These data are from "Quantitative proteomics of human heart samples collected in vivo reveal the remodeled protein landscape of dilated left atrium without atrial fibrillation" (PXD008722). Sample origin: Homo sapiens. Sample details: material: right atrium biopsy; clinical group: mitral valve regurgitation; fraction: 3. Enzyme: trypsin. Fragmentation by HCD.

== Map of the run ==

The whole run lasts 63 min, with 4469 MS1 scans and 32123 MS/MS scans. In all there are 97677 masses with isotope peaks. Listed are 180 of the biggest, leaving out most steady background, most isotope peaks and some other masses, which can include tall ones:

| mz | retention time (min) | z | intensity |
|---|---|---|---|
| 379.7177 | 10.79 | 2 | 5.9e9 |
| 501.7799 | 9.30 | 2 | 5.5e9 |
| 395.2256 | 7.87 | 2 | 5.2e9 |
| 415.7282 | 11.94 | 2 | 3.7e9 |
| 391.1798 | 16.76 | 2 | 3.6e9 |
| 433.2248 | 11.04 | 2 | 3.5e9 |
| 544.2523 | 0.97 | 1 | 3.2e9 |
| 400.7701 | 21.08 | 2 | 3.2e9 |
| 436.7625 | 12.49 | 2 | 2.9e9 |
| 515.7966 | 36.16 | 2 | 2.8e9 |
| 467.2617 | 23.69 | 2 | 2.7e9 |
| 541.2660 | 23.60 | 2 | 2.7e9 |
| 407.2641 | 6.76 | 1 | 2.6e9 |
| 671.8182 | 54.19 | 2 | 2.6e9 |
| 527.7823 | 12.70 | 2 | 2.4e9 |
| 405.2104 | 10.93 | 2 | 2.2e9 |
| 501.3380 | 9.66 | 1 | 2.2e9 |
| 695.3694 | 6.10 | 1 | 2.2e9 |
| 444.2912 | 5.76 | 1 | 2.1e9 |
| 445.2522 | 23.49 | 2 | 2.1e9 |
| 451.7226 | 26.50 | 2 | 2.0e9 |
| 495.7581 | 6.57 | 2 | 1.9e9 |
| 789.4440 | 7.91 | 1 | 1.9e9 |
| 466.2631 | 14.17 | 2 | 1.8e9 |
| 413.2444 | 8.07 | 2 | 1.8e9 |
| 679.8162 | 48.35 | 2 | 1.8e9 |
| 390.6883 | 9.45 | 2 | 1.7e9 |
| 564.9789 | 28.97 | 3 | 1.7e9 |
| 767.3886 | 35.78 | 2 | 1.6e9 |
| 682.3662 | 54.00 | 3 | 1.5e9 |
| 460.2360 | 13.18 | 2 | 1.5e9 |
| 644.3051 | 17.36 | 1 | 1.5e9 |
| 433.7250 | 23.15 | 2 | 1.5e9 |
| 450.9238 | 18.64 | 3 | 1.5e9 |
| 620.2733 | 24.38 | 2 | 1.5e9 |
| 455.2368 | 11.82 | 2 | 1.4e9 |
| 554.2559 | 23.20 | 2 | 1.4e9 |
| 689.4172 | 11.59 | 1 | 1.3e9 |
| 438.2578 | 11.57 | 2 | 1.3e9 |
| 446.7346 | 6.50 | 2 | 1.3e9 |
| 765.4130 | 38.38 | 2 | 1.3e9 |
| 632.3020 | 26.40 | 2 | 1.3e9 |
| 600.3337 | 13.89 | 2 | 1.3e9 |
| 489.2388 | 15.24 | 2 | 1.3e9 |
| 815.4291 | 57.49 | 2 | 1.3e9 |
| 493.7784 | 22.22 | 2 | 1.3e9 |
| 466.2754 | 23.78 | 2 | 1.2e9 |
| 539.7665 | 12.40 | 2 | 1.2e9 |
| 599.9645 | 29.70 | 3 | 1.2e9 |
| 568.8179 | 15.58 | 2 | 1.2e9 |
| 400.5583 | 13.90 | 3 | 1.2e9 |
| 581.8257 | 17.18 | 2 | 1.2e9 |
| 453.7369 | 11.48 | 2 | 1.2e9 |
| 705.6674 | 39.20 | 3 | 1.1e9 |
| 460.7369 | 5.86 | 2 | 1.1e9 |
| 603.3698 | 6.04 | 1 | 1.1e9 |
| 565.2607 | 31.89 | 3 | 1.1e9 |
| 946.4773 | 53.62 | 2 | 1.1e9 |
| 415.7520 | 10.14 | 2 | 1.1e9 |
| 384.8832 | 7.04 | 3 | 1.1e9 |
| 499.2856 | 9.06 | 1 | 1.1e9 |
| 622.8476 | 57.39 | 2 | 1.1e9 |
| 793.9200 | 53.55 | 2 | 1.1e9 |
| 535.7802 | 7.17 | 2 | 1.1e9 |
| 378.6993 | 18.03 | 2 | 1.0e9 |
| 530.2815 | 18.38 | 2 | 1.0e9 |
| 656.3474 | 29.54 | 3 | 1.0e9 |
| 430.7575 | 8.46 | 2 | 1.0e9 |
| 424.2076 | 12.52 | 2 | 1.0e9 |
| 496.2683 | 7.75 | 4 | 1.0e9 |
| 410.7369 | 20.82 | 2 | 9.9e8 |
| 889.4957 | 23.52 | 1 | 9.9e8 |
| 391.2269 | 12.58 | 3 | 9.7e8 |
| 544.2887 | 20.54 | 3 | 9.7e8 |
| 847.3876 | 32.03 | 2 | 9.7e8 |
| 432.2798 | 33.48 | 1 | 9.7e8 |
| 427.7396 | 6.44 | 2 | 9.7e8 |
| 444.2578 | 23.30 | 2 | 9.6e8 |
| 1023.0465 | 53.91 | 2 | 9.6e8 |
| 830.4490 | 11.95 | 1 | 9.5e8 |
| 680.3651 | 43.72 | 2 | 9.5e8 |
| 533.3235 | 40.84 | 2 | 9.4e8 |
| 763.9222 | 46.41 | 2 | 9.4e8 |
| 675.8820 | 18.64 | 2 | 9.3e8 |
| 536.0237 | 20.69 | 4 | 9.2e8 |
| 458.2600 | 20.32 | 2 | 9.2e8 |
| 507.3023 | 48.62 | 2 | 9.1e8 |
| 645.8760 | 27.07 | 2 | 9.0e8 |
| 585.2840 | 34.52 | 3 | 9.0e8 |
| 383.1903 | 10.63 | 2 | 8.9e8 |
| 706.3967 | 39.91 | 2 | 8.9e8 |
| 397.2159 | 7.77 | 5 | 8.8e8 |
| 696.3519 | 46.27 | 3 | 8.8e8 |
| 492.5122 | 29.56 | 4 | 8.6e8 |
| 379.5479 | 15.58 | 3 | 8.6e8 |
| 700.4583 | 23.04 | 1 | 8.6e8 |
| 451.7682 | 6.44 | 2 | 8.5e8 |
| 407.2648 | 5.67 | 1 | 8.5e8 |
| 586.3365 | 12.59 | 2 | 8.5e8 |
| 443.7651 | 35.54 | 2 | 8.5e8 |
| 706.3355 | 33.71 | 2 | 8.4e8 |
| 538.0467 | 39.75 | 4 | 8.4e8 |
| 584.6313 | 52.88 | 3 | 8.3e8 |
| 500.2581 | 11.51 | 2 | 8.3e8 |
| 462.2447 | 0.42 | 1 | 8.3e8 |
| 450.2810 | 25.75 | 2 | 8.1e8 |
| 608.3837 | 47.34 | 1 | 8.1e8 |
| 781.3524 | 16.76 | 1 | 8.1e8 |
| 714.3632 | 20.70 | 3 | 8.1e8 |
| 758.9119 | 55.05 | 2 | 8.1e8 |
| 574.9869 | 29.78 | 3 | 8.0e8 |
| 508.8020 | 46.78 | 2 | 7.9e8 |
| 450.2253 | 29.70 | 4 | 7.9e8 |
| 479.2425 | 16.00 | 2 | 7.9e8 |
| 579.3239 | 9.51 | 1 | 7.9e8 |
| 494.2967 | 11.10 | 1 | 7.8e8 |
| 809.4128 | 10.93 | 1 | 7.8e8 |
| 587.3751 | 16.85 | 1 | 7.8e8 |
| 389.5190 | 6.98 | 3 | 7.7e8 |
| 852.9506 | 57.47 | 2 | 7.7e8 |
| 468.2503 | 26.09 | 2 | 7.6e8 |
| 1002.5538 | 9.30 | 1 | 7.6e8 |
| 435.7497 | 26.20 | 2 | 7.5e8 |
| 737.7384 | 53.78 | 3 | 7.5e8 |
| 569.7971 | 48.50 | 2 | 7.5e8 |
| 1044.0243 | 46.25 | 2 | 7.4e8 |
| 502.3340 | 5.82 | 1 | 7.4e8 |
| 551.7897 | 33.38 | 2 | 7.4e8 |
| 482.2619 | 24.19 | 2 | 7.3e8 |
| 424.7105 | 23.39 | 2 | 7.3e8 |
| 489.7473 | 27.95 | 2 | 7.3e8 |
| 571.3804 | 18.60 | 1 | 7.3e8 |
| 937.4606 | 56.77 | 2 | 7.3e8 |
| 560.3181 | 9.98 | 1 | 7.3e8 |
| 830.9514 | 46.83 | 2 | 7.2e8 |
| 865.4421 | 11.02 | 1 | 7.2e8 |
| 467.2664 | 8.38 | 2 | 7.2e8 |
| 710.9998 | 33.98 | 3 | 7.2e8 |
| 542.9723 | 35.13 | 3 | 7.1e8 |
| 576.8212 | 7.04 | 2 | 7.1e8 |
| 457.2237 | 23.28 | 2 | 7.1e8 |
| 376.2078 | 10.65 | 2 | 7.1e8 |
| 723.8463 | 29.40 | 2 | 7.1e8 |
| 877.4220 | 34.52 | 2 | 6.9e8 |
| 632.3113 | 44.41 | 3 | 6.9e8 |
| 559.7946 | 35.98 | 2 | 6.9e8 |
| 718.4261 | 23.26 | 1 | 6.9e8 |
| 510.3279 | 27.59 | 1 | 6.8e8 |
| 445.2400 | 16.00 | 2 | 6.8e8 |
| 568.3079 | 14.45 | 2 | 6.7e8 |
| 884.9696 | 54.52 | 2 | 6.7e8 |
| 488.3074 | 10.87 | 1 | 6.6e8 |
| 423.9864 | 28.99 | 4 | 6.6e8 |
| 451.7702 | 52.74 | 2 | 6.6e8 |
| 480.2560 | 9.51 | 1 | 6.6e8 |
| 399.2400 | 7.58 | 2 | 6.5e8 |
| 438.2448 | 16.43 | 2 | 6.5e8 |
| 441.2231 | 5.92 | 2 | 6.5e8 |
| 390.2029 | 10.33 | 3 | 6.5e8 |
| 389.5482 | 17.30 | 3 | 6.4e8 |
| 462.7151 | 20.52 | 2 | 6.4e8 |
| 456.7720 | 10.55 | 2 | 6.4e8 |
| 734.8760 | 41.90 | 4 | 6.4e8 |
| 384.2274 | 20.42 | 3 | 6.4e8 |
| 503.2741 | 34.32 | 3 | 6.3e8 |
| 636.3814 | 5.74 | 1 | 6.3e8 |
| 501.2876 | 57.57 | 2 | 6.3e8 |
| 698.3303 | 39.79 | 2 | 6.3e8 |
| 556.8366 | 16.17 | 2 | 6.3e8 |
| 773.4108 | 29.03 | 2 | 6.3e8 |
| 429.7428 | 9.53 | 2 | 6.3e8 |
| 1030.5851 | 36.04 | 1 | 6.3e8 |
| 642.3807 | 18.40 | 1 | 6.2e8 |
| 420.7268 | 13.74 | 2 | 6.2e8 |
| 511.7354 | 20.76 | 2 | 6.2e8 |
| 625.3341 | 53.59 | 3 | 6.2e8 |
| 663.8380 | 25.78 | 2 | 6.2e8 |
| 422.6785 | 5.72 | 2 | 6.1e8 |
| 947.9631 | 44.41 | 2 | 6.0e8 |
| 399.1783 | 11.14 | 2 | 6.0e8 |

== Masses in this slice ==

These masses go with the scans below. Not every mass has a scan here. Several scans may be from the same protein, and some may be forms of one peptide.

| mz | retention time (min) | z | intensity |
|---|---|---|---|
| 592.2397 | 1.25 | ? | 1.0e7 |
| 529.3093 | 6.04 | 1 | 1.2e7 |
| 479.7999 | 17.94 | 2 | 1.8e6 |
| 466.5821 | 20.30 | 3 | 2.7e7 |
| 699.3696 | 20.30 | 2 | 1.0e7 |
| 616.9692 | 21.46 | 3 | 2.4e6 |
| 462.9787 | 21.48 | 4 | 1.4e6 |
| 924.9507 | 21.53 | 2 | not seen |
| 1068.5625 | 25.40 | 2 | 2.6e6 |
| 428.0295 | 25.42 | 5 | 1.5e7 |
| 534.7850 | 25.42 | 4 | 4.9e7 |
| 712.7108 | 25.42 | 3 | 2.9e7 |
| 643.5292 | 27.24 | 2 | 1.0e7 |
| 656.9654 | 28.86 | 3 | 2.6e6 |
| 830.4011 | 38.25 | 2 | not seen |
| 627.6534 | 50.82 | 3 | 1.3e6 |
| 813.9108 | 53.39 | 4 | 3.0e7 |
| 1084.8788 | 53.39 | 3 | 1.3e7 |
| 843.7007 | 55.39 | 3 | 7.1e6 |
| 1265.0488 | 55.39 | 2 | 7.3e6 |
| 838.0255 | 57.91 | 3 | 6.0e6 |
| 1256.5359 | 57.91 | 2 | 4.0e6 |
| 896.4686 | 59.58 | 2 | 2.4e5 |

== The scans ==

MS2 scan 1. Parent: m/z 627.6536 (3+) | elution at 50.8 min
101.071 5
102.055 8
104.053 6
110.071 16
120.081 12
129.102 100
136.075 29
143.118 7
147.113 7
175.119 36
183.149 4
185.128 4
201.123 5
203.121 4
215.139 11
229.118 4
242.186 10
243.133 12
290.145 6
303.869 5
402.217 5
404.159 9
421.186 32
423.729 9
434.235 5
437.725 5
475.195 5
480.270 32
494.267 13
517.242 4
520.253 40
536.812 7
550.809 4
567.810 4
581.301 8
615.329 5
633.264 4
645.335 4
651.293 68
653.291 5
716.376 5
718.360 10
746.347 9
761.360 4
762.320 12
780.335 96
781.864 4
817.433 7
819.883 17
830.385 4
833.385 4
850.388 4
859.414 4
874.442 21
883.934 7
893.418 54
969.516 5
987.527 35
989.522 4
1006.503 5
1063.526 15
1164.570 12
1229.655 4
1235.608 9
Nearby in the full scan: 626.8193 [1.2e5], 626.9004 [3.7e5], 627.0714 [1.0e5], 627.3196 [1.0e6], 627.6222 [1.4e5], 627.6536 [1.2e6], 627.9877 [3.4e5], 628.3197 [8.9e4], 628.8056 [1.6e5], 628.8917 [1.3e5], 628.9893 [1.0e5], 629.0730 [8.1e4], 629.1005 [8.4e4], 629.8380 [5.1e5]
Candidate: IKC[+57.0215]DKATGIIEMVMDR picked at isotope +1 (99%)
Peak identities: imm(E) at 102.055; imm(M) at 104.053; y(1) at 175.119; int(IE-CO) at 215.139; b(2) at 242.186; int(IE) at 243.133; y(2) at 290.145; b(3) at 402.217; y(3)-NH3 at 404.159; y(3) at 421.186; b(8)²⁺ at 437.725; int(C[+57.0215]DKA) at 475.195; b(9)²⁺ at 494.267; b(4) at 517.242; y(4) at 520.253; b(10)²⁺ at 550.809; b(11)²⁺ at 615.329; b(5) at 645.335; y(5) at 651.293; b(6) at 716.376; y(6)-H2O at 762.320; y(6) at 780.335; y(14)²⁺ at 819.883; b(8) at 874.442; y(15)²⁺ at 883.934; y(7) at 893.418; b(9)-H2O at 969.516; b(9) at 987.527; y(8) at 1006.503; y(9) at 1063.526; y(10) at 1164.570; b(11) at 1229.655; y(11) at 1235.608

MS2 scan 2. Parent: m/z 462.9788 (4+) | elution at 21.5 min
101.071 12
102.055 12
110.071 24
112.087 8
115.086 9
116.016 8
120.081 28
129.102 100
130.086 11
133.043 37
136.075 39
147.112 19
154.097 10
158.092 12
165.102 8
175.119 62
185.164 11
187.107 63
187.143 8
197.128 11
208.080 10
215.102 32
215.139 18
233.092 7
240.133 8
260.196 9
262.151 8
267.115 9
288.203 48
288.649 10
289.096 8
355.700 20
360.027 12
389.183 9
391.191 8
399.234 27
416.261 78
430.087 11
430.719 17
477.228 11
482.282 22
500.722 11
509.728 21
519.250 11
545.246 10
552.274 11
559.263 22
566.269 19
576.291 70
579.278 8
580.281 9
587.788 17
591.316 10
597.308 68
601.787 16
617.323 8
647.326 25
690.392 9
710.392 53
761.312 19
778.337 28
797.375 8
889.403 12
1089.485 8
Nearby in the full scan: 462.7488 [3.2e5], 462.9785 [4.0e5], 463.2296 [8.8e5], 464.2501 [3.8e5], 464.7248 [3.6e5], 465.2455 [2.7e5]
Candidate: KMEENEKELAAC[+57.0215]QLR (99%)
Peak identities: imm(Q) at 101.071; imm(E) at 102.055; imm(R-NH3) at 112.087; imm(C(cam)) at 133.043; y(1)-NH3 at 158.092; y(1) at 175.119; y(2) at 288.203; y(4)²⁺ at 288.649; b(3) at 389.183; y(3)-NH3 at 399.234; y(3) at 416.261; b(8)-H2O²⁺ at 500.722; b(8)²⁺ at 509.728; y(4)-NH3 at 559.263; b(9)²⁺ at 566.269; y(4) at 576.291; b(10)²⁺ at 601.787; y(5) at 647.326; b(6) at 761.312; b(7) at 889.403

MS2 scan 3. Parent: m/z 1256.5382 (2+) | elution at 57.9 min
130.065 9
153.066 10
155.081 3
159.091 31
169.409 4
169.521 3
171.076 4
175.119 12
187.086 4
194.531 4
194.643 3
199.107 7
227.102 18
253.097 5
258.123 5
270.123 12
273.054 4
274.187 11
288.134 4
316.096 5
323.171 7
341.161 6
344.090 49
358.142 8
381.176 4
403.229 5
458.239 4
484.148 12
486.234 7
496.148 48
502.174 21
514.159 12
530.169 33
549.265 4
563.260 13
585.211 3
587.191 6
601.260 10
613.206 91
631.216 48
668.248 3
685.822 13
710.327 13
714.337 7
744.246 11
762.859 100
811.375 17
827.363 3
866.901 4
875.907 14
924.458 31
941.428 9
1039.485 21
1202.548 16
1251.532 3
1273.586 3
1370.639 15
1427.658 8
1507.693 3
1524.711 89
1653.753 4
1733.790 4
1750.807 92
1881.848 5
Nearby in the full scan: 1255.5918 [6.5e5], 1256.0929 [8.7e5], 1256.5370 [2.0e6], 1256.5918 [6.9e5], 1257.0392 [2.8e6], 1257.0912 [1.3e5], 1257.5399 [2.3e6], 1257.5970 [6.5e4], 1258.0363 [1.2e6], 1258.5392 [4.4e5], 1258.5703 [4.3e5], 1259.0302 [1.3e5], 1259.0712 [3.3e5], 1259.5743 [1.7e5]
Candidate: C[+39.9949]EAWTMPEPGPAYDLTFC[+57.0215]EVR (75%); something unlisted (25%)
Peak identities: int(PG) at 155.081; imm(W) at 159.091; y(1) at 175.119; int(PE-CO) at 199.107; int(PE) at 227.102; int(AW) at 258.123; int(WT-H2O) at 270.123; b(2) at 273.054; y(2) at 274.187; int(WT) at 288.134; a(3) at 316.096; int(PGPA) at 323.171; b(3) at 344.090; int(MPE) at 358.142; int(PEPG) at 381.176; y(3) at 403.229; int(PGPAY) at 486.234; a(4) at 502.174; b(4) at 530.169; int(PEPGPA) at 549.265; y(4) at 563.260; int(PGPAYD) at 601.260; b(5)-H2O at 613.206; b(5) at 631.216; y(11)²⁺ at 685.822; y(5) at 710.327; y(12)²⁺ at 714.337; b(6)-H2O at 744.246; y(13)²⁺ at 762.859; y(6) at 811.375; y(15)-H2O²⁺ at 866.901; y(15)²⁺ at 875.907; y(7) at 924.458; y(16)²⁺ at 941.428; y(8) at 1039.485; y(9) at 1202.548; y(10) at 1273.586; y(11) at 1370.639; y(12) at 1427.658; y(13)-NH3 at 1507.693; y(13) at 1524.711; y(14) at 1653.753; y(15)-NH3 at 1733.790; y(15) at 1750.807; y(16) at 1881.848

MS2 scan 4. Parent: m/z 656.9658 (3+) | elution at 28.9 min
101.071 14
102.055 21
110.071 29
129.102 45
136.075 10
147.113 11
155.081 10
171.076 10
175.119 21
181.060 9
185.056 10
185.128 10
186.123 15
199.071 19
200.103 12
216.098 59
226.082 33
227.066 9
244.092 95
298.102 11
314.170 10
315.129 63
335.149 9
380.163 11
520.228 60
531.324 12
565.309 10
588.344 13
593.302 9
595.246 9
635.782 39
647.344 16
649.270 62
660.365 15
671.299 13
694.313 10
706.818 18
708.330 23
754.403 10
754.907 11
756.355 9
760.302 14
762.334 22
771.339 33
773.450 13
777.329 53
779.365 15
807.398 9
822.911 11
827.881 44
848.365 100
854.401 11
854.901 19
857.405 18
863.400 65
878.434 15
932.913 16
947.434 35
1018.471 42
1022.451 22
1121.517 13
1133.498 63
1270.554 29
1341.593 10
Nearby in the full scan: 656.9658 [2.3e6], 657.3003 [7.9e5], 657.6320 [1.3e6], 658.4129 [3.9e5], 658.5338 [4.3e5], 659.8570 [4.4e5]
Candidate: NEAIQ[+0.9840]AAHDAVAQEGQC[+57.0215]R (99%)
Peak identities: imm(Q) at 101.071; imm(E) at 102.055; imm(H) at 110.071; y(1) at 175.119; int(AI) at 185.128; int(AQ) at 200.103; a(2) at 216.098; b(2)-H2O at 226.082; b(2)-NH3 at 227.066; b(2) at 244.092; b(3)-NH3 at 298.102; int(EAI) at 314.170; b(3) at 315.129; y(2) at 335.149; y(6)-H2O²⁺ at 380.163; y(4) at 520.228; y(11)²⁺ at 635.782; y(5) at 649.270; y(12)²⁺ at 671.299; y(13)²⁺ at 706.818; y(6)-NH3 at 760.302; y(14)-H2O²⁺ at 762.334; y(14)²⁺ at 771.339; y(6) at 777.329; y(15)²⁺ at 827.881; y(7) at 848.365; y(16)-H2O²⁺ at 854.401; y(16)-H2O²⁺ 13C at 854.901; y(16)²⁺ at 863.400; y(8) at 947.434; y(9) at 1018.471; b(10) at 1022.451; b(11) at 1121.517; y(10) at 1133.498; y(11) at 1270.554; y(12) at 1341.593

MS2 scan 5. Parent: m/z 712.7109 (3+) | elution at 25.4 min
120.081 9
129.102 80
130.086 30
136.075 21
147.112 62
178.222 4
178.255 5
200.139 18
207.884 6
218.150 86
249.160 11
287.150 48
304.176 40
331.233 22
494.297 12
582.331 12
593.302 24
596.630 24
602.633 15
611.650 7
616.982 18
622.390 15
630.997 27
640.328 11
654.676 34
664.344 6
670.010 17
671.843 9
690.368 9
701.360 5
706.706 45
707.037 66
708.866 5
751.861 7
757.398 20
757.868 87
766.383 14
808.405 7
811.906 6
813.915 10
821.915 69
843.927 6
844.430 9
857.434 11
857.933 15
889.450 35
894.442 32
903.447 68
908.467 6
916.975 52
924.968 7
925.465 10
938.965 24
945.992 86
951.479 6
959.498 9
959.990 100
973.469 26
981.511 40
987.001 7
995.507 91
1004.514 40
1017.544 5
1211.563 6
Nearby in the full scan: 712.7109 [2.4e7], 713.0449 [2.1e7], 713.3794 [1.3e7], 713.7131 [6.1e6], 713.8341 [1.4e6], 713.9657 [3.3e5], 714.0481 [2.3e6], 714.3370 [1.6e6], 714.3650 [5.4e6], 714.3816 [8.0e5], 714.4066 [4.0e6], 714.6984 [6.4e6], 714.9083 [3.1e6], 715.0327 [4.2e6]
Candidate: FRPLNESEVNRGDKYIAK (99%)
Peak identities: imm(F) at 120.081; y(1)-H2O at 129.102; y(1)-NH3 at 130.086; imm(Y) at 136.075; y(1) at 147.112; y(2)-H2O at 200.139; y(2) at 218.150; b(2)-NH3 at 287.150; b(2) at 304.176; y(3) at 331.233; y(4) at 494.297; y(10)²⁺ at 582.331; y(16)³⁺ at 611.650; y(5) at 622.390; b(11)²⁺ at 671.843; y(12)²⁺ at 690.368; p-H2O³⁺ at 706.706; p-NH3³⁺ at 707.037; b(6) at 757.398; b(13)²⁺ at 757.868; y(14)²⁺ at 811.906; b(14)²⁺ at 821.915; b(7) at 844.430; b(15)-H2O²⁺ at 894.442; b(15)²⁺ at 903.447; y(16)-NH3²⁺ at 908.467; y(16)²⁺ at 916.975; b(16)-NH3²⁺ at 951.479; b(16)²⁺ at 959.990; b(8) at 973.469; b(17)-NH3²⁺ at 987.001; b(17)²⁺ at 995.507

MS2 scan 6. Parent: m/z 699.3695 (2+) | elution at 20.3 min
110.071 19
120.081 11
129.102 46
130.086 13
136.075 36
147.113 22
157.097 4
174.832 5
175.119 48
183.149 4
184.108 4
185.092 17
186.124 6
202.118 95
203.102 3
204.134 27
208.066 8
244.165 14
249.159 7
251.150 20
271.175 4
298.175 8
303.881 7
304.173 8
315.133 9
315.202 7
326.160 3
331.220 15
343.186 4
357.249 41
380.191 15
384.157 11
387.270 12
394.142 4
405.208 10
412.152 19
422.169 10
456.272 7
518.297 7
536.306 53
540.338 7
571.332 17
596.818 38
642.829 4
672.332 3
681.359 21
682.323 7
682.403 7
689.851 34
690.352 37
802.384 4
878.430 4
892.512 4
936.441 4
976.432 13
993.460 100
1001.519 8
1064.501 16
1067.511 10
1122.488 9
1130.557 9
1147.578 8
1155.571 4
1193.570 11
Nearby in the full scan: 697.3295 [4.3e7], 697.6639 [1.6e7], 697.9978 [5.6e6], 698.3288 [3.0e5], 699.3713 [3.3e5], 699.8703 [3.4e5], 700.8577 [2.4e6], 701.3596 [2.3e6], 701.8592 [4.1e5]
Candidate: LHELTVMQDRR (95%)
Peak identities: imm(H) at 110.071; y(1) at 175.119; b(2) at 251.150; y(2) at 331.220; b(3) at 380.191; y(10)²⁺ at 642.829; p-H2O²⁺ at 690.352; y(8)-NH3 at 1001.519; b(9) at 1067.511; y(9)-NH3 at 1130.557; y(9) at 1147.578

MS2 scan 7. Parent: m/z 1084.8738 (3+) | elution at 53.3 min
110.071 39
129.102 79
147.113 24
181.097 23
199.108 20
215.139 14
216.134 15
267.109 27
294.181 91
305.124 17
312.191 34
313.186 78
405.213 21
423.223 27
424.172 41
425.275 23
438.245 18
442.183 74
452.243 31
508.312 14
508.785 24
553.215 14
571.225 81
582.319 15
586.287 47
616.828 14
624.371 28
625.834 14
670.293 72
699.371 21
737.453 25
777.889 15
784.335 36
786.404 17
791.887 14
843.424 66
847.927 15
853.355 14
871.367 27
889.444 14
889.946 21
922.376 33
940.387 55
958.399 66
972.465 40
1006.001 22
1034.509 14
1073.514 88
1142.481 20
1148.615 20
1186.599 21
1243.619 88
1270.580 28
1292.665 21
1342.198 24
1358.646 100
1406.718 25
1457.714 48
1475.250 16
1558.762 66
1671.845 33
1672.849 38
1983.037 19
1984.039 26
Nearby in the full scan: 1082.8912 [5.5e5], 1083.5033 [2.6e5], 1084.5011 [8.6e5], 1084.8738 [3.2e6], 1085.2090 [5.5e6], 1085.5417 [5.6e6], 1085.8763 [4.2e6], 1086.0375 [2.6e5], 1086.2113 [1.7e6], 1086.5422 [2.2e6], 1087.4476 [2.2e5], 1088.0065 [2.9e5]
Candidate: NW[+3.9949]HEVNSSPSKPTILTVDGLTEGSLYEFK (85%); something unlisted (15%)
Peak identities: imm(H) at 110.071; y(1)-H2O at 129.102; y(1) at 147.113; int(PT-H2O) at 181.097; int(PT) at 199.108; int(TI) at 215.139; int(SK) at 216.134; int(HE) at 267.109; y(2) at 294.181; b(2) at 305.124; int(PTI) at 312.191; int(PSK) at 313.186; y(3)-H2O at 405.213; y(3) at 423.223; b(3)-H2O at 424.172; int(PTIL) at 425.275; b(3) at 442.183; b(4)-H2O at 553.215; b(4) at 571.225; y(4) at 586.287; int(PSKPTI) at 624.371; b(5) at 670.293; y(5) at 699.371; b(6) at 784.335; y(6) at 786.404; y(7) at 843.424; b(15)²⁺ at 847.927; b(7)-H2O at 853.355; b(7) at 871.367; b(16)-H2O²⁺ at 889.444; b(16)-NH3²⁺ at 889.946; b(8)-H2O at 940.387; b(8) at 958.399; y(8) at 972.465; y(9) at 1073.514; b(10) at 1142.481; y(10) at 1186.599; y(11) at 1243.619; b(11) at 1270.580; y(12) at 1358.646; y(13) at 1457.714; y(14) at 1558.762; y(15) at 1671.845; y(15) 13C at 1672.849; y(18) at 1983.037; y(18) 13C at 1984.039

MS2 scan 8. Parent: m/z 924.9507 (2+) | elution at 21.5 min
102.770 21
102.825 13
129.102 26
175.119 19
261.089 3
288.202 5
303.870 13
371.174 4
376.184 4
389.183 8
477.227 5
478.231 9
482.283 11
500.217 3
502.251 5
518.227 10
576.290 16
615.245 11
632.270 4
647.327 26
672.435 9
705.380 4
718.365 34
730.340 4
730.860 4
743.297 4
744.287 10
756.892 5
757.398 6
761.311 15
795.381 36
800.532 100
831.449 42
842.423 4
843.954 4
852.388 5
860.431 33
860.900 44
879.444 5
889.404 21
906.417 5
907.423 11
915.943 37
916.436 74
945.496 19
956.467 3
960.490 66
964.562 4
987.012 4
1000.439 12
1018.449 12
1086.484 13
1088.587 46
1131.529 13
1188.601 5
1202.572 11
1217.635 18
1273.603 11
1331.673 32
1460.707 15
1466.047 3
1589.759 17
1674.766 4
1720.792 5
Same neutral mass as scan 2, in a different charge state and at about the same time. Shared peaks include scan 2's b(3), b(6), b(7), y(1), y(2), y(4) and y(5).
Candidate: KMEENEKELAAC[+57.0215]QLR (99%)
Peak identities: y(1) at 175.119; int(ME) at 261.089; y(2) at 288.202; b(3)-H2O at 371.174; b(3) at 389.183; b(4)-H2O at 500.217; b(4) at 518.227; y(4) at 576.290; b(5)-NH3 at 615.245; b(5) at 632.270; y(5) at 647.327; y(6) at 718.365; y(12)²⁺ at 730.860; b(6)-H2O at 743.297; b(6)-NH3 at 744.287; b(6) at 761.311; y(13)²⁺ at 795.381; y(7) at 831.449; y(14)-NH3²⁺ at 852.388; y(14)²⁺ at 860.900; b(7) at 889.404; p-H2O²⁺ at 915.943; p-NH3²⁺ at 916.436; y(8) at 960.490; b(8)-H2O at 1000.439; b(8) at 1018.449; y(9) at 1088.587; b(9) at 1131.529; b(10) at 1202.572; y(10) at 1217.635; b(11) at 1273.603; y(11) at 1331.673; y(12) at 1460.707; y(13) at 1589.759; b(14) at 1674.766; y(14) at 1720.792

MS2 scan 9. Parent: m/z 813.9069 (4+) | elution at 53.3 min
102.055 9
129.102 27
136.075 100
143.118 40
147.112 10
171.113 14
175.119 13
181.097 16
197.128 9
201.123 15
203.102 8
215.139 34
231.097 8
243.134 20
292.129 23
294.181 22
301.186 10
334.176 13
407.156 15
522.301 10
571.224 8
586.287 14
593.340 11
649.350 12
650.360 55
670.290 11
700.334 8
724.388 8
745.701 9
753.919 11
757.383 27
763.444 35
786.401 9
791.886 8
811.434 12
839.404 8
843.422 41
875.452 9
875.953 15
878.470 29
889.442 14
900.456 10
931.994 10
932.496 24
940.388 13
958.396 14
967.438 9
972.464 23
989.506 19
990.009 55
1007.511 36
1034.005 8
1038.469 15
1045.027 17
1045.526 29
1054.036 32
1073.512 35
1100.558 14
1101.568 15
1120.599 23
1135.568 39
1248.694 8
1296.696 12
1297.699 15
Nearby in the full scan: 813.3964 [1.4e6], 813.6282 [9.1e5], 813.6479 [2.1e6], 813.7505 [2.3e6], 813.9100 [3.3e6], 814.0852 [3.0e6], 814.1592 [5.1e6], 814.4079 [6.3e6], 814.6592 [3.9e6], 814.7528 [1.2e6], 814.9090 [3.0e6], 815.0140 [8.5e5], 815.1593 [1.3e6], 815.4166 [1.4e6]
Candidate: NW[+3.9949]HEVNSSPSKPTILTVDGLTEGSLYEFK (35%); something unlisted (65%)
Peak identities: imm(E) at 102.055; y(1)-H2O at 129.102; imm(Y) at 136.075; y(1) at 147.112; y(2) at 294.181; b(4) at 571.224; y(4) at 586.287; b(5) at 670.290; y(6) at 786.401; y(7) at 843.422; b(16)-H2O²⁺ at 889.442; b(8)-H2O at 940.388; b(8) at 958.396; y(8) at 972.464; b(19)²⁺ at 1034.005; y(9) at 1073.512

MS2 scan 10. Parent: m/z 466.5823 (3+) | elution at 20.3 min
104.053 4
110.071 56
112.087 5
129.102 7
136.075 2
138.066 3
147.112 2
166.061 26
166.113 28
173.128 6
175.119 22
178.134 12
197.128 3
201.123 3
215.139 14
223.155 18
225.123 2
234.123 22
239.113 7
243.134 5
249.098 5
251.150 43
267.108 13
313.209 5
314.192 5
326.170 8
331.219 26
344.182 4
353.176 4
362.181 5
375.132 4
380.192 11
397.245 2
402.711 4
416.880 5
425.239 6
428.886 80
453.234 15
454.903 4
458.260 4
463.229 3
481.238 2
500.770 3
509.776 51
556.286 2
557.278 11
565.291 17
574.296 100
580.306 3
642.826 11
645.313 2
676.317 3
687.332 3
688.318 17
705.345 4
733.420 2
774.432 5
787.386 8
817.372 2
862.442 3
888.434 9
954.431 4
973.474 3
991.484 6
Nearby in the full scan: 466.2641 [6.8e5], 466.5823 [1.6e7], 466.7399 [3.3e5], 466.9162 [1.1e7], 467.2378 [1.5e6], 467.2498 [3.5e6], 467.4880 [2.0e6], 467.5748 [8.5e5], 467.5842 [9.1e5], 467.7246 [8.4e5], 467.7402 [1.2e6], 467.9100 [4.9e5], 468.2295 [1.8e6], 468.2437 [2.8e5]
The same neutral mass as scan 6, at another charge and at about the same time. Shared peaks include that scan's b(2), b(3), y(1), y(2) and y(10)²⁺.
Candidate: LHELTVMQDRR (99%)
Peak identities: imm(M) at 104.053; imm(H) at 110.071; imm(R-NH3) at 112.087; y(2)²⁺ at 166.113; int(TV-CO) at 173.128; y(1) at 175.119; int(LT-H2O) at 197.128; int(TV) at 201.123; int(LT) at 215.139; a(2) at 223.155; int(EL-H2O) at 225.123; int(HE-CO) at 239.113; int(EL) at 243.134; int(HE-H2O) at 249.098; b(2) at 251.150; int(HE) at 267.108; y(2)-H2O at 313.209; y(2)-NH3 at 314.192; int(ELT-H2O) at 326.170; y(2) at 331.219; int(ELT) at 344.182; y(5)²⁺ at 353.176; b(3)-H2O at 362.181; int(MQD) at 375.132; b(3) at 380.192; y(6)²⁺ at 402.711; y(10)³⁺ at 428.886; y(7)²⁺ at 453.234; int(HELT) at 481.238; y(8)-H2O²⁺ at 500.770; y(8)²⁺ at 509.776; y(4)-NH3 at 557.278; y(9)-H2O²⁺ at 565.291; y(10)²⁺ at 642.826; y(5)-H2O at 687.332; y(5)-NH3 at 688.318; y(5) at 705.345; y(6)-NH3 at 787.386; y(7)-NH3 at 888.434

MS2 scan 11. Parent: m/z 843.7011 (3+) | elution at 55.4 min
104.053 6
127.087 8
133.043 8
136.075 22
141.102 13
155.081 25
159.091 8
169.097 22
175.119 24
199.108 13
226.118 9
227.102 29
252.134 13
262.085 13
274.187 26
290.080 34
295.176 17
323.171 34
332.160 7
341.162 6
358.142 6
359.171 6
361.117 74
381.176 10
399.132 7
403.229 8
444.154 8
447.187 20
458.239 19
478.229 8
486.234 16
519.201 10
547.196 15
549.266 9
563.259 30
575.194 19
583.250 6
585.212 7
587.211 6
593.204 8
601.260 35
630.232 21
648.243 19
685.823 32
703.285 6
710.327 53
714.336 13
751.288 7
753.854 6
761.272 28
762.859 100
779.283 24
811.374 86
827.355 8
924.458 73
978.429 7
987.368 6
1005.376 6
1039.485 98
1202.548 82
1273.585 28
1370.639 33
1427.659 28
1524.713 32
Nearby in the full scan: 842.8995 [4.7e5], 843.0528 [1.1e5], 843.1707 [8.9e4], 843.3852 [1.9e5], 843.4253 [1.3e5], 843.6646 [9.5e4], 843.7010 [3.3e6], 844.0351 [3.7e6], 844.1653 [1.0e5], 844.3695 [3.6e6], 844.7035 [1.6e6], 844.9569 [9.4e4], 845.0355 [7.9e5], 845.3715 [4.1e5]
Candidate: C[+57.0215]EAWTMPEPGPAYDLTFC[+57.0215]EVR (99%)
Peak identities: imm(M) at 104.053; int(PG-CO) at 127.087; a(1) at 133.043; imm(Y) at 136.075; int(PA-CO) at 141.102; int(PG) at 155.081; imm(W) at 159.091; int(PA) at 169.097; y(1) at 175.119; int(PE-CO) at 199.108; int(GPA) at 226.118; int(PE) at 227.102; int(PGP) at 252.134; a(2) at 262.085; y(2) at 274.187; b(2) at 290.080; int(PGPA) at 323.171; int(PAY) at 332.160; int(AWT-H2O) at 341.162; int(MPE) at 358.142; int(AWT) at 359.171; b(3) at 361.117; int(PEPG) at 381.176; y(3) at 403.229; int(PAYD) at 447.187; int(PEPGP) at 478.229; int(PGPAY) at 486.234; a(4) at 519.201; b(4) at 547.196; int(PEPGPA) at 549.266; y(4) at 563.259; int(PGPAYD) at 601.260; b(5)-H2O at 630.232; b(5) at 648.243; y(11)²⁺ at 685.823; y(5) at 710.327; y(12)²⁺ at 714.336; a(6) at 751.288; y(13)-H2O²⁺ at 753.854; b(6)-H2O at 761.272; y(13)²⁺ at 762.859; b(6) at 779.283; y(6) at 811.374; y(7) at 924.458; b(8)-H2O at 987.368; b(8) at 1005.376; y(8) at 1039.485; y(9) at 1202.548; y(10) at 1273.585; y(11) at 1370.639; y(12) at 1427.659; y(13) at 1524.713

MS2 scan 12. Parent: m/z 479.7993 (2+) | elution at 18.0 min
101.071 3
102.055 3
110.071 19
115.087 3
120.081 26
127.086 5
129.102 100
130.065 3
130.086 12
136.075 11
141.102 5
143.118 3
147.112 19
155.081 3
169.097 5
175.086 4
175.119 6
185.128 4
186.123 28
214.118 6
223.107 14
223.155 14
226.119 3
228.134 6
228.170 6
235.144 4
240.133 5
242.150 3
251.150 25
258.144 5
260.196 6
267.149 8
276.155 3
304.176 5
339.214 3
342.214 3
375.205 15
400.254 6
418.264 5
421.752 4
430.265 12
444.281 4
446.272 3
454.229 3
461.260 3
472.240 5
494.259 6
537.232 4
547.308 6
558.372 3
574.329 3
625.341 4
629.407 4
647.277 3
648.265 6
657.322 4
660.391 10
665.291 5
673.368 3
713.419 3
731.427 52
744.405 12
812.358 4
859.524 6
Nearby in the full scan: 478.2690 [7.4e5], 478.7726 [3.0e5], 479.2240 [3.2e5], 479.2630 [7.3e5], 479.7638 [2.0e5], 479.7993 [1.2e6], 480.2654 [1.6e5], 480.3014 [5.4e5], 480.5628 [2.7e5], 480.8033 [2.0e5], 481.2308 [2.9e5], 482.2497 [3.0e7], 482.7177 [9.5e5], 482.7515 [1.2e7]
Candidate: VKALESALK (99%)
Peak identities: imm(E) at 102.055; y(1)-H2O at 129.102; y(1)-NH3 at 130.086; y(1) at 147.112; b(2) at 228.170; y(2) at 260.196; y(4)-H2O at 400.254; y(4) at 418.264; y(8)-NH3²⁺ at 421.752; y(8)²⁺ at 430.265; y(5) at 547.308; y(6) at 660.391; y(7)-H2O at 713.419; y(7) at 731.427; y(8) at 859.524

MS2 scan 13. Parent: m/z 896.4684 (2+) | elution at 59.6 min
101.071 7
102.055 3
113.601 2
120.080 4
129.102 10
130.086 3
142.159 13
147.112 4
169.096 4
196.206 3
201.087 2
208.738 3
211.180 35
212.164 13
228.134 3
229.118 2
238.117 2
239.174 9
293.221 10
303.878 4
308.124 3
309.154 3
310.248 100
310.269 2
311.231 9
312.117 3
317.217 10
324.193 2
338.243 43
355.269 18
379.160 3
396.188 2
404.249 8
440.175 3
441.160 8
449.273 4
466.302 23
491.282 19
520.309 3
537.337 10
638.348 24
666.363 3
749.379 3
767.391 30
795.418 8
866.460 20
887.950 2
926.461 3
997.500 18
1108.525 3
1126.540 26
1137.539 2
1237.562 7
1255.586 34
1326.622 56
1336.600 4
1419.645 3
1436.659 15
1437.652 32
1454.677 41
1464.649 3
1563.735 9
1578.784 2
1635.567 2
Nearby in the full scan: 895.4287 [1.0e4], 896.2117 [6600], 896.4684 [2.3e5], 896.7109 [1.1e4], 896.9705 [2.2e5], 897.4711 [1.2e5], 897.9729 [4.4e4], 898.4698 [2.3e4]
Candidate: no reliable match

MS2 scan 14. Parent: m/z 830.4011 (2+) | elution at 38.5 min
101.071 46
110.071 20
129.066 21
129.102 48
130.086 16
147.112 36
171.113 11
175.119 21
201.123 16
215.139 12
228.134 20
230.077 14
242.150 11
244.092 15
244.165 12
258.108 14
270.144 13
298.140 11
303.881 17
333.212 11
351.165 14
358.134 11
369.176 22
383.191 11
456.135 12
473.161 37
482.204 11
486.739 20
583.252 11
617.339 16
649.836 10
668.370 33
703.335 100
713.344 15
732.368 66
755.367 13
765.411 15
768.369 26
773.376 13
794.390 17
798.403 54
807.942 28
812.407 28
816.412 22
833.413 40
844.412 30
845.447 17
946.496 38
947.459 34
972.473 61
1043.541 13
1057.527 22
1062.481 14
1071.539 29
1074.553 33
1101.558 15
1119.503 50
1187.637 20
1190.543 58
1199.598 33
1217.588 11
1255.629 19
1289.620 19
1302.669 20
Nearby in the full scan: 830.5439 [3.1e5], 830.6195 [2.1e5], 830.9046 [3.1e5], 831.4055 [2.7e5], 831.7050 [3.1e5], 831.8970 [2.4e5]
Candidate: NDQDIQLSEHFSVK (99%)
Peak identities: imm(Q) at 101.071; imm(H) at 110.071; y(1)-H2O at 129.102; y(1)-NH3 at 130.086; y(1) at 147.112; b(2) at 230.077; y(3) at 333.212; b(3) at 358.134; b(4)-NH3 at 456.135; b(4) at 473.161; y(5) at 617.339; y(13)²⁺ at 773.376; y(7) at 833.413; y(8) at 946.496; y(9)-NH3 at 1057.527; y(9) at 1074.553; y(10) at 1187.637; y(11) at 1302.669

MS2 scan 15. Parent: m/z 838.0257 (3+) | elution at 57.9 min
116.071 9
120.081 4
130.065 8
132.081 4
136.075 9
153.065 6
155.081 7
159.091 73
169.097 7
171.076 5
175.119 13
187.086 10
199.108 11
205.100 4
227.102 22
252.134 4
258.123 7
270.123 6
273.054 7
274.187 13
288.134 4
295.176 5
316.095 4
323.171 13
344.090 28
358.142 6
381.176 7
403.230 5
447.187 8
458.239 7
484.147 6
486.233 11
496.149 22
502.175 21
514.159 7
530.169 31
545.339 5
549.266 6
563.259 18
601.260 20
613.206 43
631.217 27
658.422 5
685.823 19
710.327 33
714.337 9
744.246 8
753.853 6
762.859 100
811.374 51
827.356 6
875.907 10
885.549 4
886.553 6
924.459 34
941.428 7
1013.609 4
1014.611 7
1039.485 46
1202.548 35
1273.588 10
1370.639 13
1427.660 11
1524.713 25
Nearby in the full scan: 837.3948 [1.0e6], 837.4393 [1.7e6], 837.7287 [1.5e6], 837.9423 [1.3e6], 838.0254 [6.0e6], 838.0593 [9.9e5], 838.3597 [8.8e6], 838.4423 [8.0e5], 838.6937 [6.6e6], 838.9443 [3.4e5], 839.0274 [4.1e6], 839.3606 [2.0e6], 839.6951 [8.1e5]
Compared with scan 11, the neutral mass is about 17.03 Da lighter. Shared peaks include scan 11's y(9), y(10), y(11), y(11)²⁺, y(12), y(12)²⁺, y(13) and y(13)²⁺. Moved by the same mass: scan 11's b(2) to 273.054, b(3) to 344.090, b(4) to 530.169, b(5) to 631.217.
Candidate: C[+39.9949]EAWTMPEPGPAYDLTFC[+57.0215]EVR (75%); something unlisted (25%)
Peak identities: imm(F) at 120.081; imm(Y) at 136.075; int(PG) at 155.081; imm(W) at 159.091; int(PA) at 169.097; y(1) at 175.119; int(PE-CO) at 199.108; int(PE) at 227.102; int(PGP) at 252.134; int(AW) at 258.123; int(WT-H2O) at 270.123; b(2) at 273.054; y(2) at 274.187; int(WT) at 288.134; a(3) at 316.095; int(PGPA) at 323.171; b(3) at 344.090; int(MPE) at 358.142; int(PEPG) at 381.176; y(3) at 403.230; int(PAYD) at 447.187; int(PGPAY) at 486.233; a(4) at 502.175; b(4) at 530.169; int(PEPGPA) at 549.266; y(4) at 563.259; int(PGPAYD) at 601.260; b(5)-H2O at 613.206; b(5) at 631.217; y(11)²⁺ at 685.823; y(5) at 710.327; y(12)²⁺ at 714.337; b(6)-H2O at 744.246; y(13)-H2O²⁺ at 753.853; y(13)²⁺ at 762.859; y(6) at 811.374; y(15)²⁺ at 875.907; y(7) at 924.459; y(16)²⁺ at 941.428; y(8) at 1039.485; y(9) at 1202.548; y(10) at 1273.588; y(11) at 1370.639; y(12) at 1427.660; y(13) at 1524.713

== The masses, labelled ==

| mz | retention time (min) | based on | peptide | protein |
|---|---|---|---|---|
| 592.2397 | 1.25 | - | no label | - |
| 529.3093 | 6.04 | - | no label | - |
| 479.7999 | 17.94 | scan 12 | VKALESALK | KIF5B (or a close relative) |
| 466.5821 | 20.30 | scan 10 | LHELTVMQDRR | KIF5B |
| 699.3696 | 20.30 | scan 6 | LHELTVMQDRR | KIF5B |
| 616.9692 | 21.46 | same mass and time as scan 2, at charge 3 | KMEENEKELAAC[+57.0215]QLR | KIF5B |
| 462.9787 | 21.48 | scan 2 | KMEENEKELAAC[+57.0215]QLR | KIF5B |
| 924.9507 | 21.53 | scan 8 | KMEENEKELAAC[+57.0215]QLR | KIF5B |
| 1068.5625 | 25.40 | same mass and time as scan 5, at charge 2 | FRPLNESEVNRGDKYIAK | KIF5B |
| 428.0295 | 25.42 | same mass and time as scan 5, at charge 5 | FRPLNESEVNRGDKYIAK | KIF5B |
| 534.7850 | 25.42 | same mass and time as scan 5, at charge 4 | FRPLNESEVNRGDKYIAK | KIF5B |
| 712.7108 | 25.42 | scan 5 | FRPLNESEVNRGDKYIAK | KIF5B |
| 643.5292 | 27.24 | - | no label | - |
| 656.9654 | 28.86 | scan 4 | NEAIQ[+0.9840]AAHDAVAQEGQC[+57.0215]R | UCHL1 |
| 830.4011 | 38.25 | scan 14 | NDQDIQLSEHFSVK | MYOM2 |
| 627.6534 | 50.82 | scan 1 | IKC[+57.0215]DKATGIIEMVMDR picked at isotope +1 | MYOM2 |
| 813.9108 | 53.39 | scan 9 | NW[+3.9949]HEVNSSPSKPTILTVDGLTEGSLYEFK (only a guess) | MYOM2, if the peptide is right |
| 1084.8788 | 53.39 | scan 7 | NW[+3.9949]HEVNSSPSKPTILTVDGLTEGSLYEFK | MYOM2 |
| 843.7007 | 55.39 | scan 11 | C[+57.0215]EAWTMPEPGPAYDLTFC[+57.0215]EVR | MYOM2 |
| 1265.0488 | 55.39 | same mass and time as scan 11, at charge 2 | C[+57.0215]EAWTMPEPGPAYDLTFC[+57.0215]EVR | MYOM2 |
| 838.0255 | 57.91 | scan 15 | C[+39.9949]EAWTMPEPGPAYDLTFC[+57.0215]EVR (uncertain) | MYOM2, if the peptide is right |
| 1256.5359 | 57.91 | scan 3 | C[+39.9949]EAWTMPEPGPAYDLTFC[+57.0215]EVR (uncertain) | MYOM2, if the peptide is right |
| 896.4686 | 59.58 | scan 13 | no label | - |

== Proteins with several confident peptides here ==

- Scans 1, 7, 11 and 14: 4 peptides of Myomesin-2 (MYOM2, P54296). These scans cover residues 756-784, 805-825, 1064-1079 and 1381-1394 of its 1465 residues. Scans 3, 9 and 15 may belong here too.
- Scans 2, 5, 6, 8, 10 and 12: 4 peptides of Kinesin-1 heavy chain (KIF5B, P33176). These scans cover residues 15-32, 621-635, 765-775 and 874-882 of its 963 residues. 1 of the peptides could also come from a close relative.